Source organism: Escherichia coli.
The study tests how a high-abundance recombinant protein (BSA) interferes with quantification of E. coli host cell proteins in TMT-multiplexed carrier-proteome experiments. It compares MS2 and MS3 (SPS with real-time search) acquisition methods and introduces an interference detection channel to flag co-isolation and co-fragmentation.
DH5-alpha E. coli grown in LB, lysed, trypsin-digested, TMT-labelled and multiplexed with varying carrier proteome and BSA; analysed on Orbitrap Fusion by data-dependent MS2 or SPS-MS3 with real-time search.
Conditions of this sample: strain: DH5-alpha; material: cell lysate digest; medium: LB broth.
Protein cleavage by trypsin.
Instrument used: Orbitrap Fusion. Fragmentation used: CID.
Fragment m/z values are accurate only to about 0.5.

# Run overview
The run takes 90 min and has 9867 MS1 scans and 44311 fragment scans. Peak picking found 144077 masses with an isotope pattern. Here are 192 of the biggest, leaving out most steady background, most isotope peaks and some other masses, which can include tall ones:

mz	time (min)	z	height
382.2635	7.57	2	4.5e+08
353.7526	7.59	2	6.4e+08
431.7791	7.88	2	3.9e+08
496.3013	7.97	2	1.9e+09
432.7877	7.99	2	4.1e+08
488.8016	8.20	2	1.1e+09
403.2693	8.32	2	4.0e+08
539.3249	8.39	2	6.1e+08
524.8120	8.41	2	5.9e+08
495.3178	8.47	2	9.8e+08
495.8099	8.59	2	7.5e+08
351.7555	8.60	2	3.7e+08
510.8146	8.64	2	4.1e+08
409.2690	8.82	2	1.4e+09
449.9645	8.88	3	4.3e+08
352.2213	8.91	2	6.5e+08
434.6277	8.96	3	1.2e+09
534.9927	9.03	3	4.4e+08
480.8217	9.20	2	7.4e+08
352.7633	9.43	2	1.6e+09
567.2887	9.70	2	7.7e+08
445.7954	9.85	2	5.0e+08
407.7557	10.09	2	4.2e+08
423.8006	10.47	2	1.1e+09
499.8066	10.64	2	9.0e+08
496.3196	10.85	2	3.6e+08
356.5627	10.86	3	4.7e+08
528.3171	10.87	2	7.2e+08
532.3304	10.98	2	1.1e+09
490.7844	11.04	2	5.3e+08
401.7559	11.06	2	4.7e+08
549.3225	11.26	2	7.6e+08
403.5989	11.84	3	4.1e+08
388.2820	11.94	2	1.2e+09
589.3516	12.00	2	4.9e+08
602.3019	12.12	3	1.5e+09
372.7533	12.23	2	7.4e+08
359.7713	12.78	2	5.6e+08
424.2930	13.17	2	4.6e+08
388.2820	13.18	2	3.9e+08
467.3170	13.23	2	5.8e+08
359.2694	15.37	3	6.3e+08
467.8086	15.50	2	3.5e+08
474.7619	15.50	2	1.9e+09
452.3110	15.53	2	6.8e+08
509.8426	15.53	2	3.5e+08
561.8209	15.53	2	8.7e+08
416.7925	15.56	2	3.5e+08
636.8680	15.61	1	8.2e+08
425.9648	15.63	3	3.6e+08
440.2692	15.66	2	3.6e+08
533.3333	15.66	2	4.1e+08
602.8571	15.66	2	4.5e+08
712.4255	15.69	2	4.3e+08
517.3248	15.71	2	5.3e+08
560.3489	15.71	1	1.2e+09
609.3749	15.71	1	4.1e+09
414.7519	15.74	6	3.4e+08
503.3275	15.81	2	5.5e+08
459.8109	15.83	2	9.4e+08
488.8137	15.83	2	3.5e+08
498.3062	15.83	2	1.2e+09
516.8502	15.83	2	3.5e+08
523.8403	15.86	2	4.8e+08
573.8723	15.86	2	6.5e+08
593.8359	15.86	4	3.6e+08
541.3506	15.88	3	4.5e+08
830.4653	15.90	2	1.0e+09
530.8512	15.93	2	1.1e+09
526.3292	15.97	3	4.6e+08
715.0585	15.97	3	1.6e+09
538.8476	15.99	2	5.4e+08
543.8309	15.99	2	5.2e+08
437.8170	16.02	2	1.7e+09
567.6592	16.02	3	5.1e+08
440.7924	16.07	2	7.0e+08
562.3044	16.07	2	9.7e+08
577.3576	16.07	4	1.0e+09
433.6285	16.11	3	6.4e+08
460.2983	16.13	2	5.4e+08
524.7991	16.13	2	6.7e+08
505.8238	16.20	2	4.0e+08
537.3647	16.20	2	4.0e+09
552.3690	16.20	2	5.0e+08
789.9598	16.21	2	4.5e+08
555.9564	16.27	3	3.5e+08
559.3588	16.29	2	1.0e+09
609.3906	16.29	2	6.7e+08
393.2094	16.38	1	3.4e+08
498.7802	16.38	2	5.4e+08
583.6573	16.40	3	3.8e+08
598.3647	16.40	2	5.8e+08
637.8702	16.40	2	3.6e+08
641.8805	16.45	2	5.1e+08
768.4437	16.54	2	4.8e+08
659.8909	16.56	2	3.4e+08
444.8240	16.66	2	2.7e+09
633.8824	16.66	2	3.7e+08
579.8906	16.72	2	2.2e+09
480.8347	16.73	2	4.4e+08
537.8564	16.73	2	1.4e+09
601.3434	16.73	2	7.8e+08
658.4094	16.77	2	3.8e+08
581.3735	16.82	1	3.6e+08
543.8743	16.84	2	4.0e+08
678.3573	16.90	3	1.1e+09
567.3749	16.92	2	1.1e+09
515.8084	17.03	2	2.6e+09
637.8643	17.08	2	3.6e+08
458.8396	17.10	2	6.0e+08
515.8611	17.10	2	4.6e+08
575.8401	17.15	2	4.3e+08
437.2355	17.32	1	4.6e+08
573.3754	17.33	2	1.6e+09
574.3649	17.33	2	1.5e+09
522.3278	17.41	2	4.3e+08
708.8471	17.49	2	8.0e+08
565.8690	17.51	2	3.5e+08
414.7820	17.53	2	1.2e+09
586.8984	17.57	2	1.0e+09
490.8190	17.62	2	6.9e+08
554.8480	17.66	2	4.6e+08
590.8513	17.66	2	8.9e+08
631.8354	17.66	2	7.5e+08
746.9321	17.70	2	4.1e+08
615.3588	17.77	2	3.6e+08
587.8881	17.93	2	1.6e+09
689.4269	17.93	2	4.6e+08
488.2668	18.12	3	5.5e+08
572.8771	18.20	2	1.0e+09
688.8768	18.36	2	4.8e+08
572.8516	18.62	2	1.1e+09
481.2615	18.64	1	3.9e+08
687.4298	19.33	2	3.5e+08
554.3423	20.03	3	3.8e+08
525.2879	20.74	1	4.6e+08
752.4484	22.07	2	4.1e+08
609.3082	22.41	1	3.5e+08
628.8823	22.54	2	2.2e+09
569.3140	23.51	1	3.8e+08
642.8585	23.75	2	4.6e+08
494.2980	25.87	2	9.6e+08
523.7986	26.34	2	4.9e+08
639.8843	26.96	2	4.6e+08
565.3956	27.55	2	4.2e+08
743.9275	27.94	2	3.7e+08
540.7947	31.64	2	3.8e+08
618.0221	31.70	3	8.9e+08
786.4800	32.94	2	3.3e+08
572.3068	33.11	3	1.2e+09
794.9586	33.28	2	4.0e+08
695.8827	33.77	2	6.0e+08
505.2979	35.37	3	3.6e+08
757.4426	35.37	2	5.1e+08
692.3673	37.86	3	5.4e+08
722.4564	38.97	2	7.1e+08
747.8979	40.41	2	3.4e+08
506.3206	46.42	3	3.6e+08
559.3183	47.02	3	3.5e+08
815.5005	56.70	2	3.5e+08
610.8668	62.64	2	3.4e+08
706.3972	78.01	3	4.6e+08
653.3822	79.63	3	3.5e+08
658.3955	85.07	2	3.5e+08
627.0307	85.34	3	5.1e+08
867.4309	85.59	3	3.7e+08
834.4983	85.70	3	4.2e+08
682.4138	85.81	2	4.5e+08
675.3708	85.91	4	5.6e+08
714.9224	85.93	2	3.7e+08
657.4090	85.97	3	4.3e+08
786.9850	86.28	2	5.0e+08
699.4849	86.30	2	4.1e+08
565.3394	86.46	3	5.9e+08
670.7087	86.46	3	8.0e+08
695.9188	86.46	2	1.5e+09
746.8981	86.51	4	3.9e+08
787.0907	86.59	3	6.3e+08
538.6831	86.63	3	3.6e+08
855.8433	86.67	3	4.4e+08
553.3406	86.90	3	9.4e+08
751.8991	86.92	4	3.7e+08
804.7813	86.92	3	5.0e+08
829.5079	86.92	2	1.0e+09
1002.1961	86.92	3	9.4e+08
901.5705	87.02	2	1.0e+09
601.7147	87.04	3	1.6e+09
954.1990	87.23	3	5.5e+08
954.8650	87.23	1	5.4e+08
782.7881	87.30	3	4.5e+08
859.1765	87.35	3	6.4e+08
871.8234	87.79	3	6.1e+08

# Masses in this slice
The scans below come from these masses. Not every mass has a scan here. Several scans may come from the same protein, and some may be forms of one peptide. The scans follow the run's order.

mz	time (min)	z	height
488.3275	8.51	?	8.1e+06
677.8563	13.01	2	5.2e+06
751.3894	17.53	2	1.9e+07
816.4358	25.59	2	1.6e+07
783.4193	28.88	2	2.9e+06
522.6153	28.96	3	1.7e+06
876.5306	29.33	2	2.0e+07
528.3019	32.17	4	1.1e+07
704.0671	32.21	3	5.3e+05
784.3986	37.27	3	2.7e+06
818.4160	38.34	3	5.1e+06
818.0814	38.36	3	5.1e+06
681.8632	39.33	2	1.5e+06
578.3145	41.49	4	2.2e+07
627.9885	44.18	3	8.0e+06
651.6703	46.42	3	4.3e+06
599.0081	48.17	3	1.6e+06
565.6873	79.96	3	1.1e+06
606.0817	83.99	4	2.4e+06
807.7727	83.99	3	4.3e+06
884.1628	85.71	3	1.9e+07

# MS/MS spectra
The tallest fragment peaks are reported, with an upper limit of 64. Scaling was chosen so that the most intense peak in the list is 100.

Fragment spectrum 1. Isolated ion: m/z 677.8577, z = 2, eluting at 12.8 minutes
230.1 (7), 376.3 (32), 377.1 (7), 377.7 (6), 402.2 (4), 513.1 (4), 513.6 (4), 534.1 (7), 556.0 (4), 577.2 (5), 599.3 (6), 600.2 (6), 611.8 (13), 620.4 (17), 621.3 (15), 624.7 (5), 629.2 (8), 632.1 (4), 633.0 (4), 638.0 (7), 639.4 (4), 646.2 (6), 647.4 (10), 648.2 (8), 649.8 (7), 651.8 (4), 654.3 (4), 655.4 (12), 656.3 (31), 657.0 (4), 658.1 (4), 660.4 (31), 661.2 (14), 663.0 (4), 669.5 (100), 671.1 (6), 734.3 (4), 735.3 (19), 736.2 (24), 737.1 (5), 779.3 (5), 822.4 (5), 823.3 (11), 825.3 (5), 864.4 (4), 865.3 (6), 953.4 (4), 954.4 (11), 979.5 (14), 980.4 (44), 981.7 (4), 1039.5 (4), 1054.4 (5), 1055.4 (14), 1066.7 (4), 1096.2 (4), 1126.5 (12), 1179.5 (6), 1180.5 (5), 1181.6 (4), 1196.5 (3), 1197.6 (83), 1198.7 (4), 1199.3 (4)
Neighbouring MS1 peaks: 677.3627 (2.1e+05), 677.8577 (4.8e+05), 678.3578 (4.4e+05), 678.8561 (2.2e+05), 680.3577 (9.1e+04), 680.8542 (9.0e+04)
What each peak is: 376.3: y1 +K(+229.16), 822.4: y5, 953.4: y6 +M, 1054.4: y7 +T, 402.2: b2 +(+229.16)-AT, 864.4: b6, 979.5: b7 +D, 620.4: y3 or b4, 735.3: y4 or b5, 377.1: y1 13C
Peptide: (+229.16)-ATMSDEDK(+229.16) [0.99]

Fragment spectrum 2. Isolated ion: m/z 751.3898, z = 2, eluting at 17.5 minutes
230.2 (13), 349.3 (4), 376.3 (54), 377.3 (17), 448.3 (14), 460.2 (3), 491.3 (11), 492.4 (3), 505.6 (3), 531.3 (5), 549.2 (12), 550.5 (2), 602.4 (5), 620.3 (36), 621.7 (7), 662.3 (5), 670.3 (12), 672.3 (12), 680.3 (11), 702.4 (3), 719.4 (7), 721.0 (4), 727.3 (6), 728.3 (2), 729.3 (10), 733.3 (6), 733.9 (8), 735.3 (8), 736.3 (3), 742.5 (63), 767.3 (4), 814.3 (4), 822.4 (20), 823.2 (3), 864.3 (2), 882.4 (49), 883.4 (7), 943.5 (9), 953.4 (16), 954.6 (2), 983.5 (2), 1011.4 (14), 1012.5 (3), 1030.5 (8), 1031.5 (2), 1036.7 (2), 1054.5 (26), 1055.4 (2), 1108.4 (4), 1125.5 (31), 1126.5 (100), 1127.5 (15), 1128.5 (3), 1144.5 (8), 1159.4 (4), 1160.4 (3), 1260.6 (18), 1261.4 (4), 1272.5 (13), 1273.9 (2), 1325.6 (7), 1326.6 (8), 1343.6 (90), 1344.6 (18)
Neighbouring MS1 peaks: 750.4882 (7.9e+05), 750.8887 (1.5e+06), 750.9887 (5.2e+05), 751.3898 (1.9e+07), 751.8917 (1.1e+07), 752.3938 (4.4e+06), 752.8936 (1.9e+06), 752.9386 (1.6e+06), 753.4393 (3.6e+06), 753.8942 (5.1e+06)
Compared with scan 1, the neutral mass is about 147.06 Da heavier. Recurring here: scan 1's y1, y5, y6 and y7. Shifted by that mass: that scan's b2 to 549.2 (b3 here), b6 to 1011.4 (b7 here), b7 to 1126.5 (b8 here).
What each peak is: 376.3: y1 +K(+229.16), 491.3: y2 +D, 620.3: y3 +E, 735.3: y4 +D, 822.4: y5 +S, 953.4: y6 +M, 1054.5: y7 +T, 1125.5: y8 +A, 377.3: b1 +(+229.16)-F, 448.3: b2 +A, 549.2: b3 +T, 680.3: b4 +M, 767.3: b5 +S, 882.4: b6 +D, 1011.4: b7 +E, 1126.5: b8 +D, 602.4: y3-H2O, 531.3: b3-H2O, 662.3: b4-H2O, 864.3: b6-H2O, 349.3: a1, 983.5: a7, 742.5: parent-H2O^2+, 492.4: y2 13C, 736.3: y4 13C, 823.2: y5 13C, 883.4: b6 13C, 954.6: y6 13C, 1012.5: b7 13C, 1055.4: y7 13C, 1127.5: b8 13C
Peptide: (+229.16)-FATMSDEDK(+229.16) [0.99]

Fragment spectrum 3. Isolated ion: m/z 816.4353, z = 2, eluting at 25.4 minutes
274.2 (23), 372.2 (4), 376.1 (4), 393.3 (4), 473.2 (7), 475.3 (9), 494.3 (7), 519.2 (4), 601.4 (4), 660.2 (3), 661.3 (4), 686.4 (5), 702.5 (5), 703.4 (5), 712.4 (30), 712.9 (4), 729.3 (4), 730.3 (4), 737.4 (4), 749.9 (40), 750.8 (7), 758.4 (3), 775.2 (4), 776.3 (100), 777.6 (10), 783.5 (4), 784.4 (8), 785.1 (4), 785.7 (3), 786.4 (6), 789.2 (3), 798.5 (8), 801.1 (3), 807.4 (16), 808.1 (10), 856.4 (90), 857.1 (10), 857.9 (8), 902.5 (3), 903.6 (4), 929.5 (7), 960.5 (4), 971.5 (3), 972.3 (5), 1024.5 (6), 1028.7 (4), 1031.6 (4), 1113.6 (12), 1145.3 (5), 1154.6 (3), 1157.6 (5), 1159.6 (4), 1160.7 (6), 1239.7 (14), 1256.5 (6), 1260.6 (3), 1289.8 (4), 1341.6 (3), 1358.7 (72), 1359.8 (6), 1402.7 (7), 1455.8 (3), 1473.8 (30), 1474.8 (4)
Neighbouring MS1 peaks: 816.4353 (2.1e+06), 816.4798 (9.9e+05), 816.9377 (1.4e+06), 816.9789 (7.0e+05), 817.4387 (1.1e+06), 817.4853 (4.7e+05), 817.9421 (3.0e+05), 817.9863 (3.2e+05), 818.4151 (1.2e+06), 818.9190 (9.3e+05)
What each peak is: 274.2: y2 +VR, 856.4: y8, 971.5: y9 +D, 1239.7: y12 +GPN, 393.3: b1 +(+229.16)-Y, 661.3: b4 +GPN, 776.3: b5 +D, 1358.7: b11, 372.2: y3-NH3, 758.4: b5-H2O, 1154.6: b9-H2O, 1341.6: b11-NH3, 519.2: a3, 1031.6: a8, 807.4: parent-H2O^2+, 1359.8: b11 13C
Peptide: (+229.16)-YGPNDPVSLADVR [0.75]

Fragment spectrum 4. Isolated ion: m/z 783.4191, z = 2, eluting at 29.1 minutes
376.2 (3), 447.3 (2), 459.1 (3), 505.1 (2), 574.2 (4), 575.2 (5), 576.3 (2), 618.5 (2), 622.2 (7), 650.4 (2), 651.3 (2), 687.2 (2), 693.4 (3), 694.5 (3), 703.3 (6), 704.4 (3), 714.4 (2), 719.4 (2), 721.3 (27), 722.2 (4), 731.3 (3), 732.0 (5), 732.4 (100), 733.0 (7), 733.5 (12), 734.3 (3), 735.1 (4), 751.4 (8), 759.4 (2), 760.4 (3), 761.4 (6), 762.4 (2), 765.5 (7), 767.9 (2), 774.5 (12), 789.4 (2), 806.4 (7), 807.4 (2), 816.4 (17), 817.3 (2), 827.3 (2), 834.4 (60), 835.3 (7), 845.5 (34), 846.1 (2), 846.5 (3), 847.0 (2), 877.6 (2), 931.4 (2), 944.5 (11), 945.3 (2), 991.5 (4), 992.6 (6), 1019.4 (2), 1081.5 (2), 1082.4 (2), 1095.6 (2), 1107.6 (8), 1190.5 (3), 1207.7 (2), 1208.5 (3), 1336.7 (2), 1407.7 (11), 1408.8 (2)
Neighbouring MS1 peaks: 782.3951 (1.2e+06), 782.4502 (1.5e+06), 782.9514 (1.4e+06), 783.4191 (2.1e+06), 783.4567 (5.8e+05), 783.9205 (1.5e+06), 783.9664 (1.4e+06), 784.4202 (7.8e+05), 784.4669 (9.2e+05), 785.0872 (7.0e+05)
What each peak is: 376.2: y1 +K(+229.16), 732.4: y5, 845.5: y6 +L, 944.5: y7 +V, 1107.6: y8 +Y, 733.0: y11^2+ +DLE, 459.1: b4, 622.2: b5 +Y, 721.3: b6 +V, 834.4: b7 +L, 931.4: b8 +P, 1190.5: b11 +DGS, 714.4: y5-H2O, 703.3: b6-H2O, 816.4: b7-H2O, 693.4: a6, 806.4: a7, 774.5: parent-H2O^2+, 704.4: b6-H2O 13C, 722.2: b6 13C, 817.3: b7-H2O 13C, 835.3: b7 13C, 945.3: y7 13C
Peptide: TDLEYVLPDGSK(+229.16) [0.99]

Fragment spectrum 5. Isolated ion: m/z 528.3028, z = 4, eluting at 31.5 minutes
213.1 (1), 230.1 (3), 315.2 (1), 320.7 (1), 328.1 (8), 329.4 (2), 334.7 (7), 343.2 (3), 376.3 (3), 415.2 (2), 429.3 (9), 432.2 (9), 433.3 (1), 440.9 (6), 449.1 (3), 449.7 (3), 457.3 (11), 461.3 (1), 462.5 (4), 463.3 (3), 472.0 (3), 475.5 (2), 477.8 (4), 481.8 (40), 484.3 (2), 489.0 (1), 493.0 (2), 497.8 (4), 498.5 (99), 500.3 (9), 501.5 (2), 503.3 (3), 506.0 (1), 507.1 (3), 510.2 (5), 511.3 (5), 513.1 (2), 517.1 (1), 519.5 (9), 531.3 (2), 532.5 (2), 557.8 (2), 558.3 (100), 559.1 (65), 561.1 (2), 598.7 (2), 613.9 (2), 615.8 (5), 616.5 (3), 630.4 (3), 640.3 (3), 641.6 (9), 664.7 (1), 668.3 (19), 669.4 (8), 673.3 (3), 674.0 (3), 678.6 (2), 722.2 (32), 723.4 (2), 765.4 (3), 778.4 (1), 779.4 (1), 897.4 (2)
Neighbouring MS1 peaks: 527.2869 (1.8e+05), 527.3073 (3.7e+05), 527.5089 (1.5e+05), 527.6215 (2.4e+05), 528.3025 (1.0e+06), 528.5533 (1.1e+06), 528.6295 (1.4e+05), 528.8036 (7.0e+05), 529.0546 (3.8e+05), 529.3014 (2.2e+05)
What each peak is: 558.3: y10^2+, 615.8: y11^2+ +D, 432.2: b2 +(+229.16)-MA, 498.5: b7^2+, 519.5: b12^3+, 503.3: a3, 481.8: y13^3+ or b11^3+, 668.3: b4 or y6, 722.2: y13^2+ or b11^2+, 433.3: b2 13C
Peptide: (+229.16)-MAVHPDDPPRPILGLPR [0.99]

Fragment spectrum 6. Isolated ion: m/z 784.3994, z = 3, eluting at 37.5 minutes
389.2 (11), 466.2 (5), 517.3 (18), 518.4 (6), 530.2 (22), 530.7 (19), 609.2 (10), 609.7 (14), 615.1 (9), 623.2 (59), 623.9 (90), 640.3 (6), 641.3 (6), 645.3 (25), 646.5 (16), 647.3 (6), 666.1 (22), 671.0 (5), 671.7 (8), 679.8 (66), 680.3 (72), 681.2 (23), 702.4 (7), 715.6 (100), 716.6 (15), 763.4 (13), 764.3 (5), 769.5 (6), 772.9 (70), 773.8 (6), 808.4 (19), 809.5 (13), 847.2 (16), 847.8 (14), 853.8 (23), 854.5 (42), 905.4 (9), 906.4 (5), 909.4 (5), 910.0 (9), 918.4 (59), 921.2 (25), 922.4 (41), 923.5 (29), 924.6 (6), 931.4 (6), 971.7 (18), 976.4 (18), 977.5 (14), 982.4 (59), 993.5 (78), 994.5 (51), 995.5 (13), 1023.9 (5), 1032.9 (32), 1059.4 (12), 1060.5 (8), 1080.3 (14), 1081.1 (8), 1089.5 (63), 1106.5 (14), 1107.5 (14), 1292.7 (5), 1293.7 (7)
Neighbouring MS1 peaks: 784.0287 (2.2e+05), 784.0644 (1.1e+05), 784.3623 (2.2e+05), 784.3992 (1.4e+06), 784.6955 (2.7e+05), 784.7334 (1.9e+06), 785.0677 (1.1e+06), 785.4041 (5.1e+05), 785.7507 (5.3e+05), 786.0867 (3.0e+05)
What each peak is: 389.2: y3 +TLR, 517.3: y4 +Q, 645.3: y5 +Q, 808.4: y6 +Y, 922.4: y7 +N, 993.5: y8 +A, 1106.5: y9 +I, 1292.7: y10 +W, 931.4: b6, 466.2: b6^2+, 1059.4: b7 +Q, 530.2: b7^2+, 623.2: b8^2+ +W, 680.3: b9^2+ +I, 715.6: b10^2+ +A, 853.8: b12^2+ +NY, 918.4: b13^2+ +Q, 982.4: b14^2+ +Q, 1032.9: b15^2+ +T, 1089.5: b16^2+ +L, 671.0: b9-H2O^2+, 763.4: b11-H2O^2+, 518.4: y4 13C, 923.5: y7 13C, 994.5: y8 13C, 1060.5: b7 13C
Peptide: (+229.16)-HTGNYEQWIANYQQTLR [0.99]

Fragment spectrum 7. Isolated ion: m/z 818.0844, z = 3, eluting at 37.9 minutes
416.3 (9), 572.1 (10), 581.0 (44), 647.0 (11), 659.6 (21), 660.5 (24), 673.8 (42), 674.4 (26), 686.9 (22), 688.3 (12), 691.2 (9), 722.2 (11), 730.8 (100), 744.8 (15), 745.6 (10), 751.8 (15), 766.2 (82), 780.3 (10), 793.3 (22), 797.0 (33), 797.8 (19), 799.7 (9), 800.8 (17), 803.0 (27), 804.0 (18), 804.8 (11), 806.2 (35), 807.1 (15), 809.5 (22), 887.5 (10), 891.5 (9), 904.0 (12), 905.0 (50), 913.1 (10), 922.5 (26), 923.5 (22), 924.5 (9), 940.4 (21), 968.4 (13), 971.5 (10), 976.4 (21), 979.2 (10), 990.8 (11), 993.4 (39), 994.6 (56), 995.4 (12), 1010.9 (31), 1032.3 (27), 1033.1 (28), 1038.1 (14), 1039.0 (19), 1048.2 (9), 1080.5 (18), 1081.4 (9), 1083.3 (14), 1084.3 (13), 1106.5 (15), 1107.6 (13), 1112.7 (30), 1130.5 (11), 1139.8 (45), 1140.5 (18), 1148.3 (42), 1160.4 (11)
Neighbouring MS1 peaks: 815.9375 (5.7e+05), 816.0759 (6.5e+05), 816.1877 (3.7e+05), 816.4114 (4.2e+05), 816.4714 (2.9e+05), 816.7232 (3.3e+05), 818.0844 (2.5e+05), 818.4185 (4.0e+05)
Against scan 6, this peptide measures about 101.05 Da heavier. The peaks in common include scan 6's y7, y8 and y9. Shifted by that mass, divided by the ion's charge: that scan's b7 to 1160.4 (b8 here), b7^2+ to 581.0 (b8^2+ here), b8^2+ to 673.8 (b9^2+ here), b9^2+ to 730.8 (b10^2+ here), b10^2+ to 766.2 (b11^2+ here).
What each peak is: 922.5: y7, 993.4: y8 +A, 1106.5: y9 +I, 647.0: y10^2+ +W, 1160.4: b8, 581.0: b8^2+, 673.8: b9^2+ +W, 730.8: b10^2+ +I, 766.2: b11^2+ +A, 968.4: b14^2+ +NYQ, 1139.8: b17^2+ +QTL, 976.4: y8-NH3, 1032.3: b7 or b15^2+
Peptide: (+229.16)-THTGNYEQWIANYQQTLR [0.99]

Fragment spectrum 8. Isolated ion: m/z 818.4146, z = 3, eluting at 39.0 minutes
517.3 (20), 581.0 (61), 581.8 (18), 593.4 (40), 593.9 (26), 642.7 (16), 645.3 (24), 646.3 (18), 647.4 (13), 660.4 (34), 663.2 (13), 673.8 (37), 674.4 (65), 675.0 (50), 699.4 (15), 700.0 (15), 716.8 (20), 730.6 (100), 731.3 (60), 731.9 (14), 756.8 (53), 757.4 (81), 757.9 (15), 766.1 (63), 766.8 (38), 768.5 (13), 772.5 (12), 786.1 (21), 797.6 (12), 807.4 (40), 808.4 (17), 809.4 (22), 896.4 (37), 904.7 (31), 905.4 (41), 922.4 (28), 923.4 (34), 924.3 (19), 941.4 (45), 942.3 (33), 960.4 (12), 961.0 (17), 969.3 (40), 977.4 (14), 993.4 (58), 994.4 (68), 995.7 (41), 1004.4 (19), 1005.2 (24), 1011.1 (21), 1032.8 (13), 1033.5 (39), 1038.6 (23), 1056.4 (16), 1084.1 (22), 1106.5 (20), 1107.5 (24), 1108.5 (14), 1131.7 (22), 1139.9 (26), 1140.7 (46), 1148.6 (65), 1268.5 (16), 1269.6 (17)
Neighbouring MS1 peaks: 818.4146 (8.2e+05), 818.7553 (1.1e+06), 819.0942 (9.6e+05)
What each peak is: 517.3: y4, 809.4: y6 +YQ(+0.98), 923.4: y7 +N, 994.4: y8 +A, 1107.5: y9 +I, 993.4: y16^2+, 581.0: b8^2+, 673.8: b9^2+ +W, 730.6: b10^2+ +I, 766.1: b11^2+ +A, 904.7: b13^2+ +NY, 969.3: b14^2+ +Q(+0.98), 1033.5: b15^2+ +Q, 1139.9: b17^2+ +TL, 924.3: y7 13C, 1108.5: y9 13C
Peptide: (+229.16)-THTGNYEQWIANYQ(+0.98)QTLR [0.30]; else (+229.16)-THTGNYEQWIAN(+0.98)YQQTLR [0.25]; else (+229.16)-THTGN(+0.98)YEQWIANYQQTLR [0.20]; else (+229.16)-THTGNYEQWIANYQQTLR picked at isotope +1 [0.10]

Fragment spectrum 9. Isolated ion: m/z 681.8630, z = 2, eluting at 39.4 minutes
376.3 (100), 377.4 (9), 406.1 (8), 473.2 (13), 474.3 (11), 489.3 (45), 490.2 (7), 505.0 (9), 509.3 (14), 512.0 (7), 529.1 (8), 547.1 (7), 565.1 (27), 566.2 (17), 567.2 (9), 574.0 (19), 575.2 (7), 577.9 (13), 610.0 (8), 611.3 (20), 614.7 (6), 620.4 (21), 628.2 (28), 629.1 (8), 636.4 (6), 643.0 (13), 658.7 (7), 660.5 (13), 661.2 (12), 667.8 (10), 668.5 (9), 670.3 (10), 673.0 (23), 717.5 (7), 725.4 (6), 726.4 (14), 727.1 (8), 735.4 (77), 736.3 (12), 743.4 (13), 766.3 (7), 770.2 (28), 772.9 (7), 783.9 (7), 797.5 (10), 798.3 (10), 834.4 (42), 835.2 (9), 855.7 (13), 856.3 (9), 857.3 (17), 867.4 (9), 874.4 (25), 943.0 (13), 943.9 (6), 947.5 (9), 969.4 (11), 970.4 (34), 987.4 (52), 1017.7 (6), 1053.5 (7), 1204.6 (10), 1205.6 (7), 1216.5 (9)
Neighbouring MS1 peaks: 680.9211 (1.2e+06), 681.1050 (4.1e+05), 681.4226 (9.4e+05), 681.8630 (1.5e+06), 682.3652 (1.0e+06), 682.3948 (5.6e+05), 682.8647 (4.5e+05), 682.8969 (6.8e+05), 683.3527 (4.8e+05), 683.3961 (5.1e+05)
What each peak is: 376.3: y1 +K(+229.16), 489.3: y2 +I, 620.4: y3 +M, 735.4: y4 +D, 834.4: y5 +V, 947.5: y6 +L, 529.1: b5, 628.2: b6 +V, 743.4: b7 +D, 874.4: b8 +M, 987.4: b9 +I, 717.5: y4-H2O, 512.0: b5-NH3, 611.3: b6-NH3, 725.4: b7-H2O, 856.3: b8-H2O, 857.3: b8-NH3, 969.4: b9-H2O, 970.4: b9-NH3, 673.0: parent-H2O^2+, 377.4: y1 13C, 490.2: y2 13C, 629.1: b6 13C, 736.3: y4 13C
Peptide: ADNDLVDMIK(+229.16) [0.99]

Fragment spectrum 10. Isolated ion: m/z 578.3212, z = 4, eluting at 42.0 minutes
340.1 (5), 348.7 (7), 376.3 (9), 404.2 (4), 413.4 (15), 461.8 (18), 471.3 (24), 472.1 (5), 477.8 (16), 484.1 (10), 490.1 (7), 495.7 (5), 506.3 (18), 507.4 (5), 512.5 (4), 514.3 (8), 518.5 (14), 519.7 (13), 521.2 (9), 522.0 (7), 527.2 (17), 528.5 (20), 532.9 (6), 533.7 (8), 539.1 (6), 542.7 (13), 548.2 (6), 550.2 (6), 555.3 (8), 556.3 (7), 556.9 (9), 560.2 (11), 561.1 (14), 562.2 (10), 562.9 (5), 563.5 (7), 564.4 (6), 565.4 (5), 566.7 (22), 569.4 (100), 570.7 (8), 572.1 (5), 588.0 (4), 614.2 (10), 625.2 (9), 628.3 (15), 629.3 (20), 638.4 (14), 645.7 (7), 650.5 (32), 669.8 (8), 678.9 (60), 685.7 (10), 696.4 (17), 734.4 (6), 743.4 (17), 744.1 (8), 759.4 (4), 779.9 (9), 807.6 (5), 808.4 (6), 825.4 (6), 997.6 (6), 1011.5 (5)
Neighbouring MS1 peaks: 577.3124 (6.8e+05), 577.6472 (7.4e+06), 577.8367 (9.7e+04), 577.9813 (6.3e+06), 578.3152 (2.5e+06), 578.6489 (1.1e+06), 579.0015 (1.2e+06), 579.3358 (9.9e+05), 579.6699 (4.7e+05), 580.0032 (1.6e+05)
What each peak is: 376.3: y1 +K(+229.16), 461.8: y5^2+, 518.5: y6^2+ +L, 650.5: y8^2+ +YT, 678.9: y9^2+ +G, 614.2: y14^3+, 471.3: b3 +(+229.16)-AGL, 625.2: b5 +PG, 696.4: b6 +A, 825.4: b7 +E, 477.8: b8^2+ +E, 1011.5: b9 +G, 506.3: b9^2+, 588.0: b10^2+ +Y, 638.4: b11^2+ +T, 629.3: b11-H2O^2+, 743.4: y10^2+ or b13-H2O^2+, 472.1: b3 13C
Peptide: (+229.16)-AGLPGAEEGYTLDQFRK(+229.16) [0.99]

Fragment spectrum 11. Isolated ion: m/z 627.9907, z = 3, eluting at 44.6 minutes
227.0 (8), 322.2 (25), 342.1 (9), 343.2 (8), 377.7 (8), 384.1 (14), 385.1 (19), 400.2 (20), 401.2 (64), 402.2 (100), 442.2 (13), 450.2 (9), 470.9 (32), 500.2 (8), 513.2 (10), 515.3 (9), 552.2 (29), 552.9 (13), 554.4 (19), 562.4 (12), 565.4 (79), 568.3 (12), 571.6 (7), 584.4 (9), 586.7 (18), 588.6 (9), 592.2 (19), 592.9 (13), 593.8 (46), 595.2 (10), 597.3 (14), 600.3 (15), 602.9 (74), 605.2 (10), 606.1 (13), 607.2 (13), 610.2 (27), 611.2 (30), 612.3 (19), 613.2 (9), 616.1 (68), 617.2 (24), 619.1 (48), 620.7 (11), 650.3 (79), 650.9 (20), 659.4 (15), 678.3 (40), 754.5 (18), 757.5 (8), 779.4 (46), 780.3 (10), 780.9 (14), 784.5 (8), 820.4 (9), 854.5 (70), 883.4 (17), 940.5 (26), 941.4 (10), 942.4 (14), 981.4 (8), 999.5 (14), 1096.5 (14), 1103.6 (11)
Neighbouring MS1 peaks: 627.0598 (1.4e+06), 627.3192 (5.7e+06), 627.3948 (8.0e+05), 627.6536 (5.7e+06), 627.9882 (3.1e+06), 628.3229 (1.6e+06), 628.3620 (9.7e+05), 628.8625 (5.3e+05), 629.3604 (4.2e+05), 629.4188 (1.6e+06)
What each peak is: 322.2: y2 +FR, 450.2: y3 +Q, 565.4: y4 +D, 678.3: y5 +L, 779.4: y6 +T, 942.4: y7 +Y, 999.5: y8 +G, 500.2: y8^2+, 400.2: b2 +(+229.16)-GL, 554.4: b4 +PG, 754.5: b6 +AE, 377.7: b6^2+, 883.4: b7 +E, 442.2: b7^2+, 940.5: b8 +G, 470.9: b8^2+, 1103.6: b9 +Y, 552.2: b9^2+, 602.9: b10^2+ +T, 659.4: b11^2+ +L, 780.9: b13^2+ +DQ, 854.5: b14^2+ +F, 593.8: b10-H2O^2+, 650.3: b11-H2O^2+, 780.3: y6 13C, 941.4: b8 13C
Peptide: (+229.16)-GLPGAEEGYTLDQFR [0.99]

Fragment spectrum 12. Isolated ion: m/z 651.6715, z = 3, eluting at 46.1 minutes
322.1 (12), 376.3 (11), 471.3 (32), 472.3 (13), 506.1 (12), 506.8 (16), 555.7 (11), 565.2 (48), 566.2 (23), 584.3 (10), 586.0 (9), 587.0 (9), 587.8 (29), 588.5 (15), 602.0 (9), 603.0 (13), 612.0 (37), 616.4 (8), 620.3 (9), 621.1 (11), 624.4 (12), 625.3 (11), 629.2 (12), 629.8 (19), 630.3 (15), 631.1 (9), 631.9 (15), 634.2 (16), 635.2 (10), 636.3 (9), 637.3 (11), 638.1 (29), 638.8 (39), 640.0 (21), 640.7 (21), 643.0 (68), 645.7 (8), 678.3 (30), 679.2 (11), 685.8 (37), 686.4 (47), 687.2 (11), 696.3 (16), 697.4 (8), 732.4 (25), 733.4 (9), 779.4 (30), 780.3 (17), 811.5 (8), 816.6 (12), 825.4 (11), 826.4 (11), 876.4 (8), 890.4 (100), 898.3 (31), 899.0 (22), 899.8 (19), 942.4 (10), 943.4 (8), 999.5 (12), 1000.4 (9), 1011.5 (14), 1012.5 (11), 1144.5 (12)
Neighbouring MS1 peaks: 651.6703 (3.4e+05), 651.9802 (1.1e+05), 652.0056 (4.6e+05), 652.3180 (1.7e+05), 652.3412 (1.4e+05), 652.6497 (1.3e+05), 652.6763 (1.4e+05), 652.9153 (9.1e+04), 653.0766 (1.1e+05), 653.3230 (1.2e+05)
Against scan 11, this peptide measures about 71.04 Da heavier. Shared peaks include that scan's y2, y4, y5, y6, y7 and y8. Shifted by that mass, divided by the ion's charge: that scan's b2 to 471.3 (b3 here), b6 to 825.4 (b7 here), b8 to 1011.5 (b9 here), b9^2+ to 587.8 (b10^2+ here), b13^2+ to 816.6 (b14^2+ here).
What each peak is: 322.1: y2 +FR, 565.2: y4 +DQ, 678.3: y5 +L, 779.4: y6 +T, 942.4: y7 +Y, 999.5: y8 +G, 471.3: b3 +(+229.16)-AGL, 825.4: b7, 1011.5: b9 +EG, 587.8: b10^2+ +Y, 816.6: b14^2+, 890.4: b15^2+ +F, 685.8: b12-H2O^2+, 629.2: y10^2+ or b11-H2O^2+, 645.7: parent-H2O^3+, 472.3: b3 13C, 566.2: y4 13C, 679.2: y5 13C, 780.3: y6 13C, 943.4: y7 13C, 1000.4: y8 13C, 1012.5: b9 13C
Peptide: (+229.16)-AGLPGAEEGYTLDQFR [0.99]

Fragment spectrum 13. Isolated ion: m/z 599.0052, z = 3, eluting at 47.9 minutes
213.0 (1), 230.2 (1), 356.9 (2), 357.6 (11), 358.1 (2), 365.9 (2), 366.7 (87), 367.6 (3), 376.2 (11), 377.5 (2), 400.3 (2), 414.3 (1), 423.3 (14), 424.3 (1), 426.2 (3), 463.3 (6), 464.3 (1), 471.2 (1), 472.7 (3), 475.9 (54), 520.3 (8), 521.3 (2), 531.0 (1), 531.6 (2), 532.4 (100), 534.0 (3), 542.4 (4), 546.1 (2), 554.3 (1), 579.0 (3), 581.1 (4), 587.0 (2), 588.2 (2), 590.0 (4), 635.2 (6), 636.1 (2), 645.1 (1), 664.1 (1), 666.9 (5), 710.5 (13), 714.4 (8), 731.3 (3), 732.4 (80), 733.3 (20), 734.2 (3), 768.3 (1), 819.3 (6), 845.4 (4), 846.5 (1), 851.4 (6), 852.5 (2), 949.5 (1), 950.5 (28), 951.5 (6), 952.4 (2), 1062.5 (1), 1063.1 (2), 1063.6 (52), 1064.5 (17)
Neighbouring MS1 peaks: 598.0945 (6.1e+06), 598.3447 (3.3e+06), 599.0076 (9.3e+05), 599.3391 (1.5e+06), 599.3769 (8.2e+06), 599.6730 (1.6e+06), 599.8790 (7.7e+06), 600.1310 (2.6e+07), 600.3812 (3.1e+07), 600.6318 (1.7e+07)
Relative to scan 4, the neutral mass is about 229.17 Da heavier. The peaks in common include that scan's y1, y5 and y6. Moved by the same mass: scan 4's b5 to 851.4, b6 to 950.5, b7 to 1063.6.
What each peak is: 376.2: y1 +K(+229.16), 463.3: y2 +S, 520.3: y3 +G, 732.4: y5 +PD, 366.7: y5^2+, 845.4: y6 +L, 423.3: y6^2+, 472.7: y7^2+ +V, 851.4: b5, 950.5: b6 +V, 475.9: b6^2+, 1063.6: b7 +L, 532.4: b7^2+, 710.5: b11^2+, 714.4: y5-H2O, 464.3: y2 13C, 521.3: y3 13C, 733.3: y5 13C, 846.5: y6 13C, 852.5: b5 13C, 951.5: b6 13C, 1064.5: b7 13C
Peptide: (+229.16)-TDLEYVLPDGSK(+229.16) [0.99]

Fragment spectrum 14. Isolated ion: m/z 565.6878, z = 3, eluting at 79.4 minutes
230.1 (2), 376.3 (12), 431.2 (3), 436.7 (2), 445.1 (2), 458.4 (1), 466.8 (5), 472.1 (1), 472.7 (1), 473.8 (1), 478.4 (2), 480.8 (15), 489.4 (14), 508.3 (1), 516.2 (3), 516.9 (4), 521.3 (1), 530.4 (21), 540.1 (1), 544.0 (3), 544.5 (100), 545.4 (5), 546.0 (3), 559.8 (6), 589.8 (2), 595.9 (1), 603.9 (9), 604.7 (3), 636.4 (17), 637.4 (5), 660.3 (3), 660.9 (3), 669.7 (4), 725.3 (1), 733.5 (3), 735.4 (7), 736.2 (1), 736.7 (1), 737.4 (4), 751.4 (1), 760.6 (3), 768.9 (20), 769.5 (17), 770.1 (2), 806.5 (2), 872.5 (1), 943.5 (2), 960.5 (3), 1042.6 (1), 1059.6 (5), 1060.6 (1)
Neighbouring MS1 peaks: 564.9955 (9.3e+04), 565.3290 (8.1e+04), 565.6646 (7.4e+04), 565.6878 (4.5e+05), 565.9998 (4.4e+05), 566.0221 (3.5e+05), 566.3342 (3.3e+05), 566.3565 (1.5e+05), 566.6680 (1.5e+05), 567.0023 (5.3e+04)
What each peak is: 376.3: y1 +K(+229.16), 489.4: y2 +L, 636.4: y3 +F, 735.4: y4 +V, 806.5: y5 +A, 960.5: b6, 480.8: b6^2+, 1059.6: b7 +V, 530.4: b7^2+, 603.9: b8^2+ +F, 660.3: b9^2+ +L, 943.5: b6-NH3, 559.8: parent-H2O^3+, 637.4: y3 13C, 1060.6: b7 13C
Peptide: (+229.16)-LRENFAVFLK(+229.16) [0.99]

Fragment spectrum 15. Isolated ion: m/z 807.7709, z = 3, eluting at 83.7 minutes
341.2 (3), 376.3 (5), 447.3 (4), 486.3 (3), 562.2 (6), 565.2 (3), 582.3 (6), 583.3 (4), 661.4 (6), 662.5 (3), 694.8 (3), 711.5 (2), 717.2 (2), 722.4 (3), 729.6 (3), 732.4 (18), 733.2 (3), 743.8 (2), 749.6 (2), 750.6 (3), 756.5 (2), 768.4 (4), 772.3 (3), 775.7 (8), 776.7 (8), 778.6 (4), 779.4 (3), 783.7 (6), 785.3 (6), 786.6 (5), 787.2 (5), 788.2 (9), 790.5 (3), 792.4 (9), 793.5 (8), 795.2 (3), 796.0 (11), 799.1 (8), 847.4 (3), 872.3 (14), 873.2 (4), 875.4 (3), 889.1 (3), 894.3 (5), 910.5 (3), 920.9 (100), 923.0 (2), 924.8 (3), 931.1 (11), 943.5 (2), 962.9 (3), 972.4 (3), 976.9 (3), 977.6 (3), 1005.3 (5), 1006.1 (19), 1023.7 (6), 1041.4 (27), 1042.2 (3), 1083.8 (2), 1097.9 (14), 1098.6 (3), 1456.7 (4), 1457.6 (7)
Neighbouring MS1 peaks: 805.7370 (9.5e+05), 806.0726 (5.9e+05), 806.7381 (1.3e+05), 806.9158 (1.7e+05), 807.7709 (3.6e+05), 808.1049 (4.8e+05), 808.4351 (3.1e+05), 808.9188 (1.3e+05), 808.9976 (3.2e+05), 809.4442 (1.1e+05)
What each peak is: 376.3: y1 +K(+229.16), 920.9: y14^2+, 1041.4: y17^2+ +AGL, 1097.9: y18^2+ +I, 732.4: y18^3+, 341.2: b3 +NII, 582.3: b6 +AGL, 1023.7: b19^2+, 799.1: b16-H2O^2+ or y11-H2O^2+, 872.3: y13^2+ or b17^2+
Peptide: NIIAGLPGAEEGYTLDQFRK(+229.16) [0.90]

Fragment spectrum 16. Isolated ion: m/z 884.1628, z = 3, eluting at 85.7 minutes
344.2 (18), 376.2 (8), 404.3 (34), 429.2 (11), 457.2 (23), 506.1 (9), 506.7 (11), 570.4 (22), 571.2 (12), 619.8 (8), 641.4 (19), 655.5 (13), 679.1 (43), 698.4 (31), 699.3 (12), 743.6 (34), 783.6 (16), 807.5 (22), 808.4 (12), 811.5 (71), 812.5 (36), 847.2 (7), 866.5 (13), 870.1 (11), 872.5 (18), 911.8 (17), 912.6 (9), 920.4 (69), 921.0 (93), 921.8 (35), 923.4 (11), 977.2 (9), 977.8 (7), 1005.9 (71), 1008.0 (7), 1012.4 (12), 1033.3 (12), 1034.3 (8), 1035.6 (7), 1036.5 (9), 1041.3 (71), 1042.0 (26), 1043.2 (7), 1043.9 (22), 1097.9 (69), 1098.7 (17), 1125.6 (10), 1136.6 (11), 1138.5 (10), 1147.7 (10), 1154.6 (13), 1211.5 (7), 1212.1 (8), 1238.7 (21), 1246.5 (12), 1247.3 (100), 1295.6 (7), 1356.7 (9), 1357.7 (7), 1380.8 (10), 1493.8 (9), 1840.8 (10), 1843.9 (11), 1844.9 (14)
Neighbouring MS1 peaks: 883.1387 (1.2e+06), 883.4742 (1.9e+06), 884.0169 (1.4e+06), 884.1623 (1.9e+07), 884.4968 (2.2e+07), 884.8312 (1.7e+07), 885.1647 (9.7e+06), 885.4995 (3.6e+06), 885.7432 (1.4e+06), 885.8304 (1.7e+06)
Against scan 15, this peptide measures about 229.18 Da heavier. Shared peaks include that scan's y1, y14^2+, y17^2+ and y18^2+. Moved by the same mass, divided by the ion's charge: that scan's b3 to 570.4, b6 to 811.5, b19^2+ to 1138.5.
What each peak is: 376.2: y1 +K(+229.16), 807.5: y4 +QFR, 404.3: y4^2+, 1035.6: y6 +LD, 1136.6: y7 +T, 1356.7: y9 +GY, 679.1: y9^2+, 743.6: y10^2+ +E, 921.0: y14^2+, 977.2: y15^2+ +L, 1005.9: y16^2+ +G, 1041.3: y17^2+ +A, 1097.9: y18^2+ +I, 1154.6: y19^2+ +I, 344.2: b1 +(+229.16)-N, 457.2: b2 +I, 570.4: b3 +I, 641.4: b4 +A, 698.4: b5 +G, 811.5: b6 +L, 1036.5: b9 +PGA, 1843.9: b16, 1138.5: b19^2+ +QFR, 429.2: a2, 699.3: b5 13C, 812.5: b6 13C, 1357.7: y9 13C, 1844.9: b16 13C
Peptide: (+229.16)-NIIAGLPGAEEGYTLDQFRK(+229.16) [0.99]

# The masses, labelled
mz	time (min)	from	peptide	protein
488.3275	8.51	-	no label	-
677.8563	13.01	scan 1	(+229.16)-ATMSDEDK(+229.16)	uxuA
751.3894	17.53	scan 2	(+229.16)-FATMSDEDK(+229.16)	uxuA
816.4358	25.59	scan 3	(+229.16)-YGPNDPVSLADVR (uncertain)	uxuA, if the peptide is right
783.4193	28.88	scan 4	TDLEYVLPDGSK(+229.16)	uxuA
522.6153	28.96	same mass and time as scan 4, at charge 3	TDLEYVLPDGSK(+229.16)	uxuA
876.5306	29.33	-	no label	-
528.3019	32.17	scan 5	(+229.16)-MAVHPDDPPRPILGLPR	uxuA
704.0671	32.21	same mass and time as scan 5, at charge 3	(+229.16)-MAVHPDDPPRPILGLPR	uxuA
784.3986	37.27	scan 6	(+229.16)-HTGNYEQWIANYQQTLR	uxuA
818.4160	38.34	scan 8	(+229.16)-THTGNYEQWIANYQ(+0.98)QTLR (modification uncertain)	uxuA
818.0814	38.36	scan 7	(+229.16)-THTGNYEQWIANYQQTLR	uxuA
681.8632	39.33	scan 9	ADNDLVDMIK(+229.16)	uxuA
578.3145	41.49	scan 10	(+229.16)-AGLPGAEEGYTLDQFRK(+229.16)	uxuA
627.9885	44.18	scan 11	(+229.16)-GLPGAEEGYTLDQFR	uxuA
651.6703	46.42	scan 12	(+229.16)-AGLPGAEEGYTLDQFR	uxuA
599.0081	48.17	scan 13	(+229.16)-TDLEYVLPDGSK(+229.16)	uxuA
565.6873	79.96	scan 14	(+229.16)-LRENFAVFLK(+229.16)	uxuA
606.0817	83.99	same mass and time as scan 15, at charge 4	NIIAGLPGAEEGYTLDQFRK(+229.16)	uxuA
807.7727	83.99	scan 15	NIIAGLPGAEEGYTLDQFRK(+229.16)	uxuA
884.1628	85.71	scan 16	(+229.16)-NIIAGLPGAEEGYTLDQFRK(+229.16)	uxuA

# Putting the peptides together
- Scans 1, 2, 4, 5, 6, 7, 8, 9, 10, 11, 12, 13, 14, 15 and 16: 12 peptides of Mannonate dehydratase (uxuA, P24215). These scans cover residues 73-90, 113-124, 162-170, 176-195, 208-217, 230-246 and 279-288 of its 394 residues. Scan 3 may belong here too.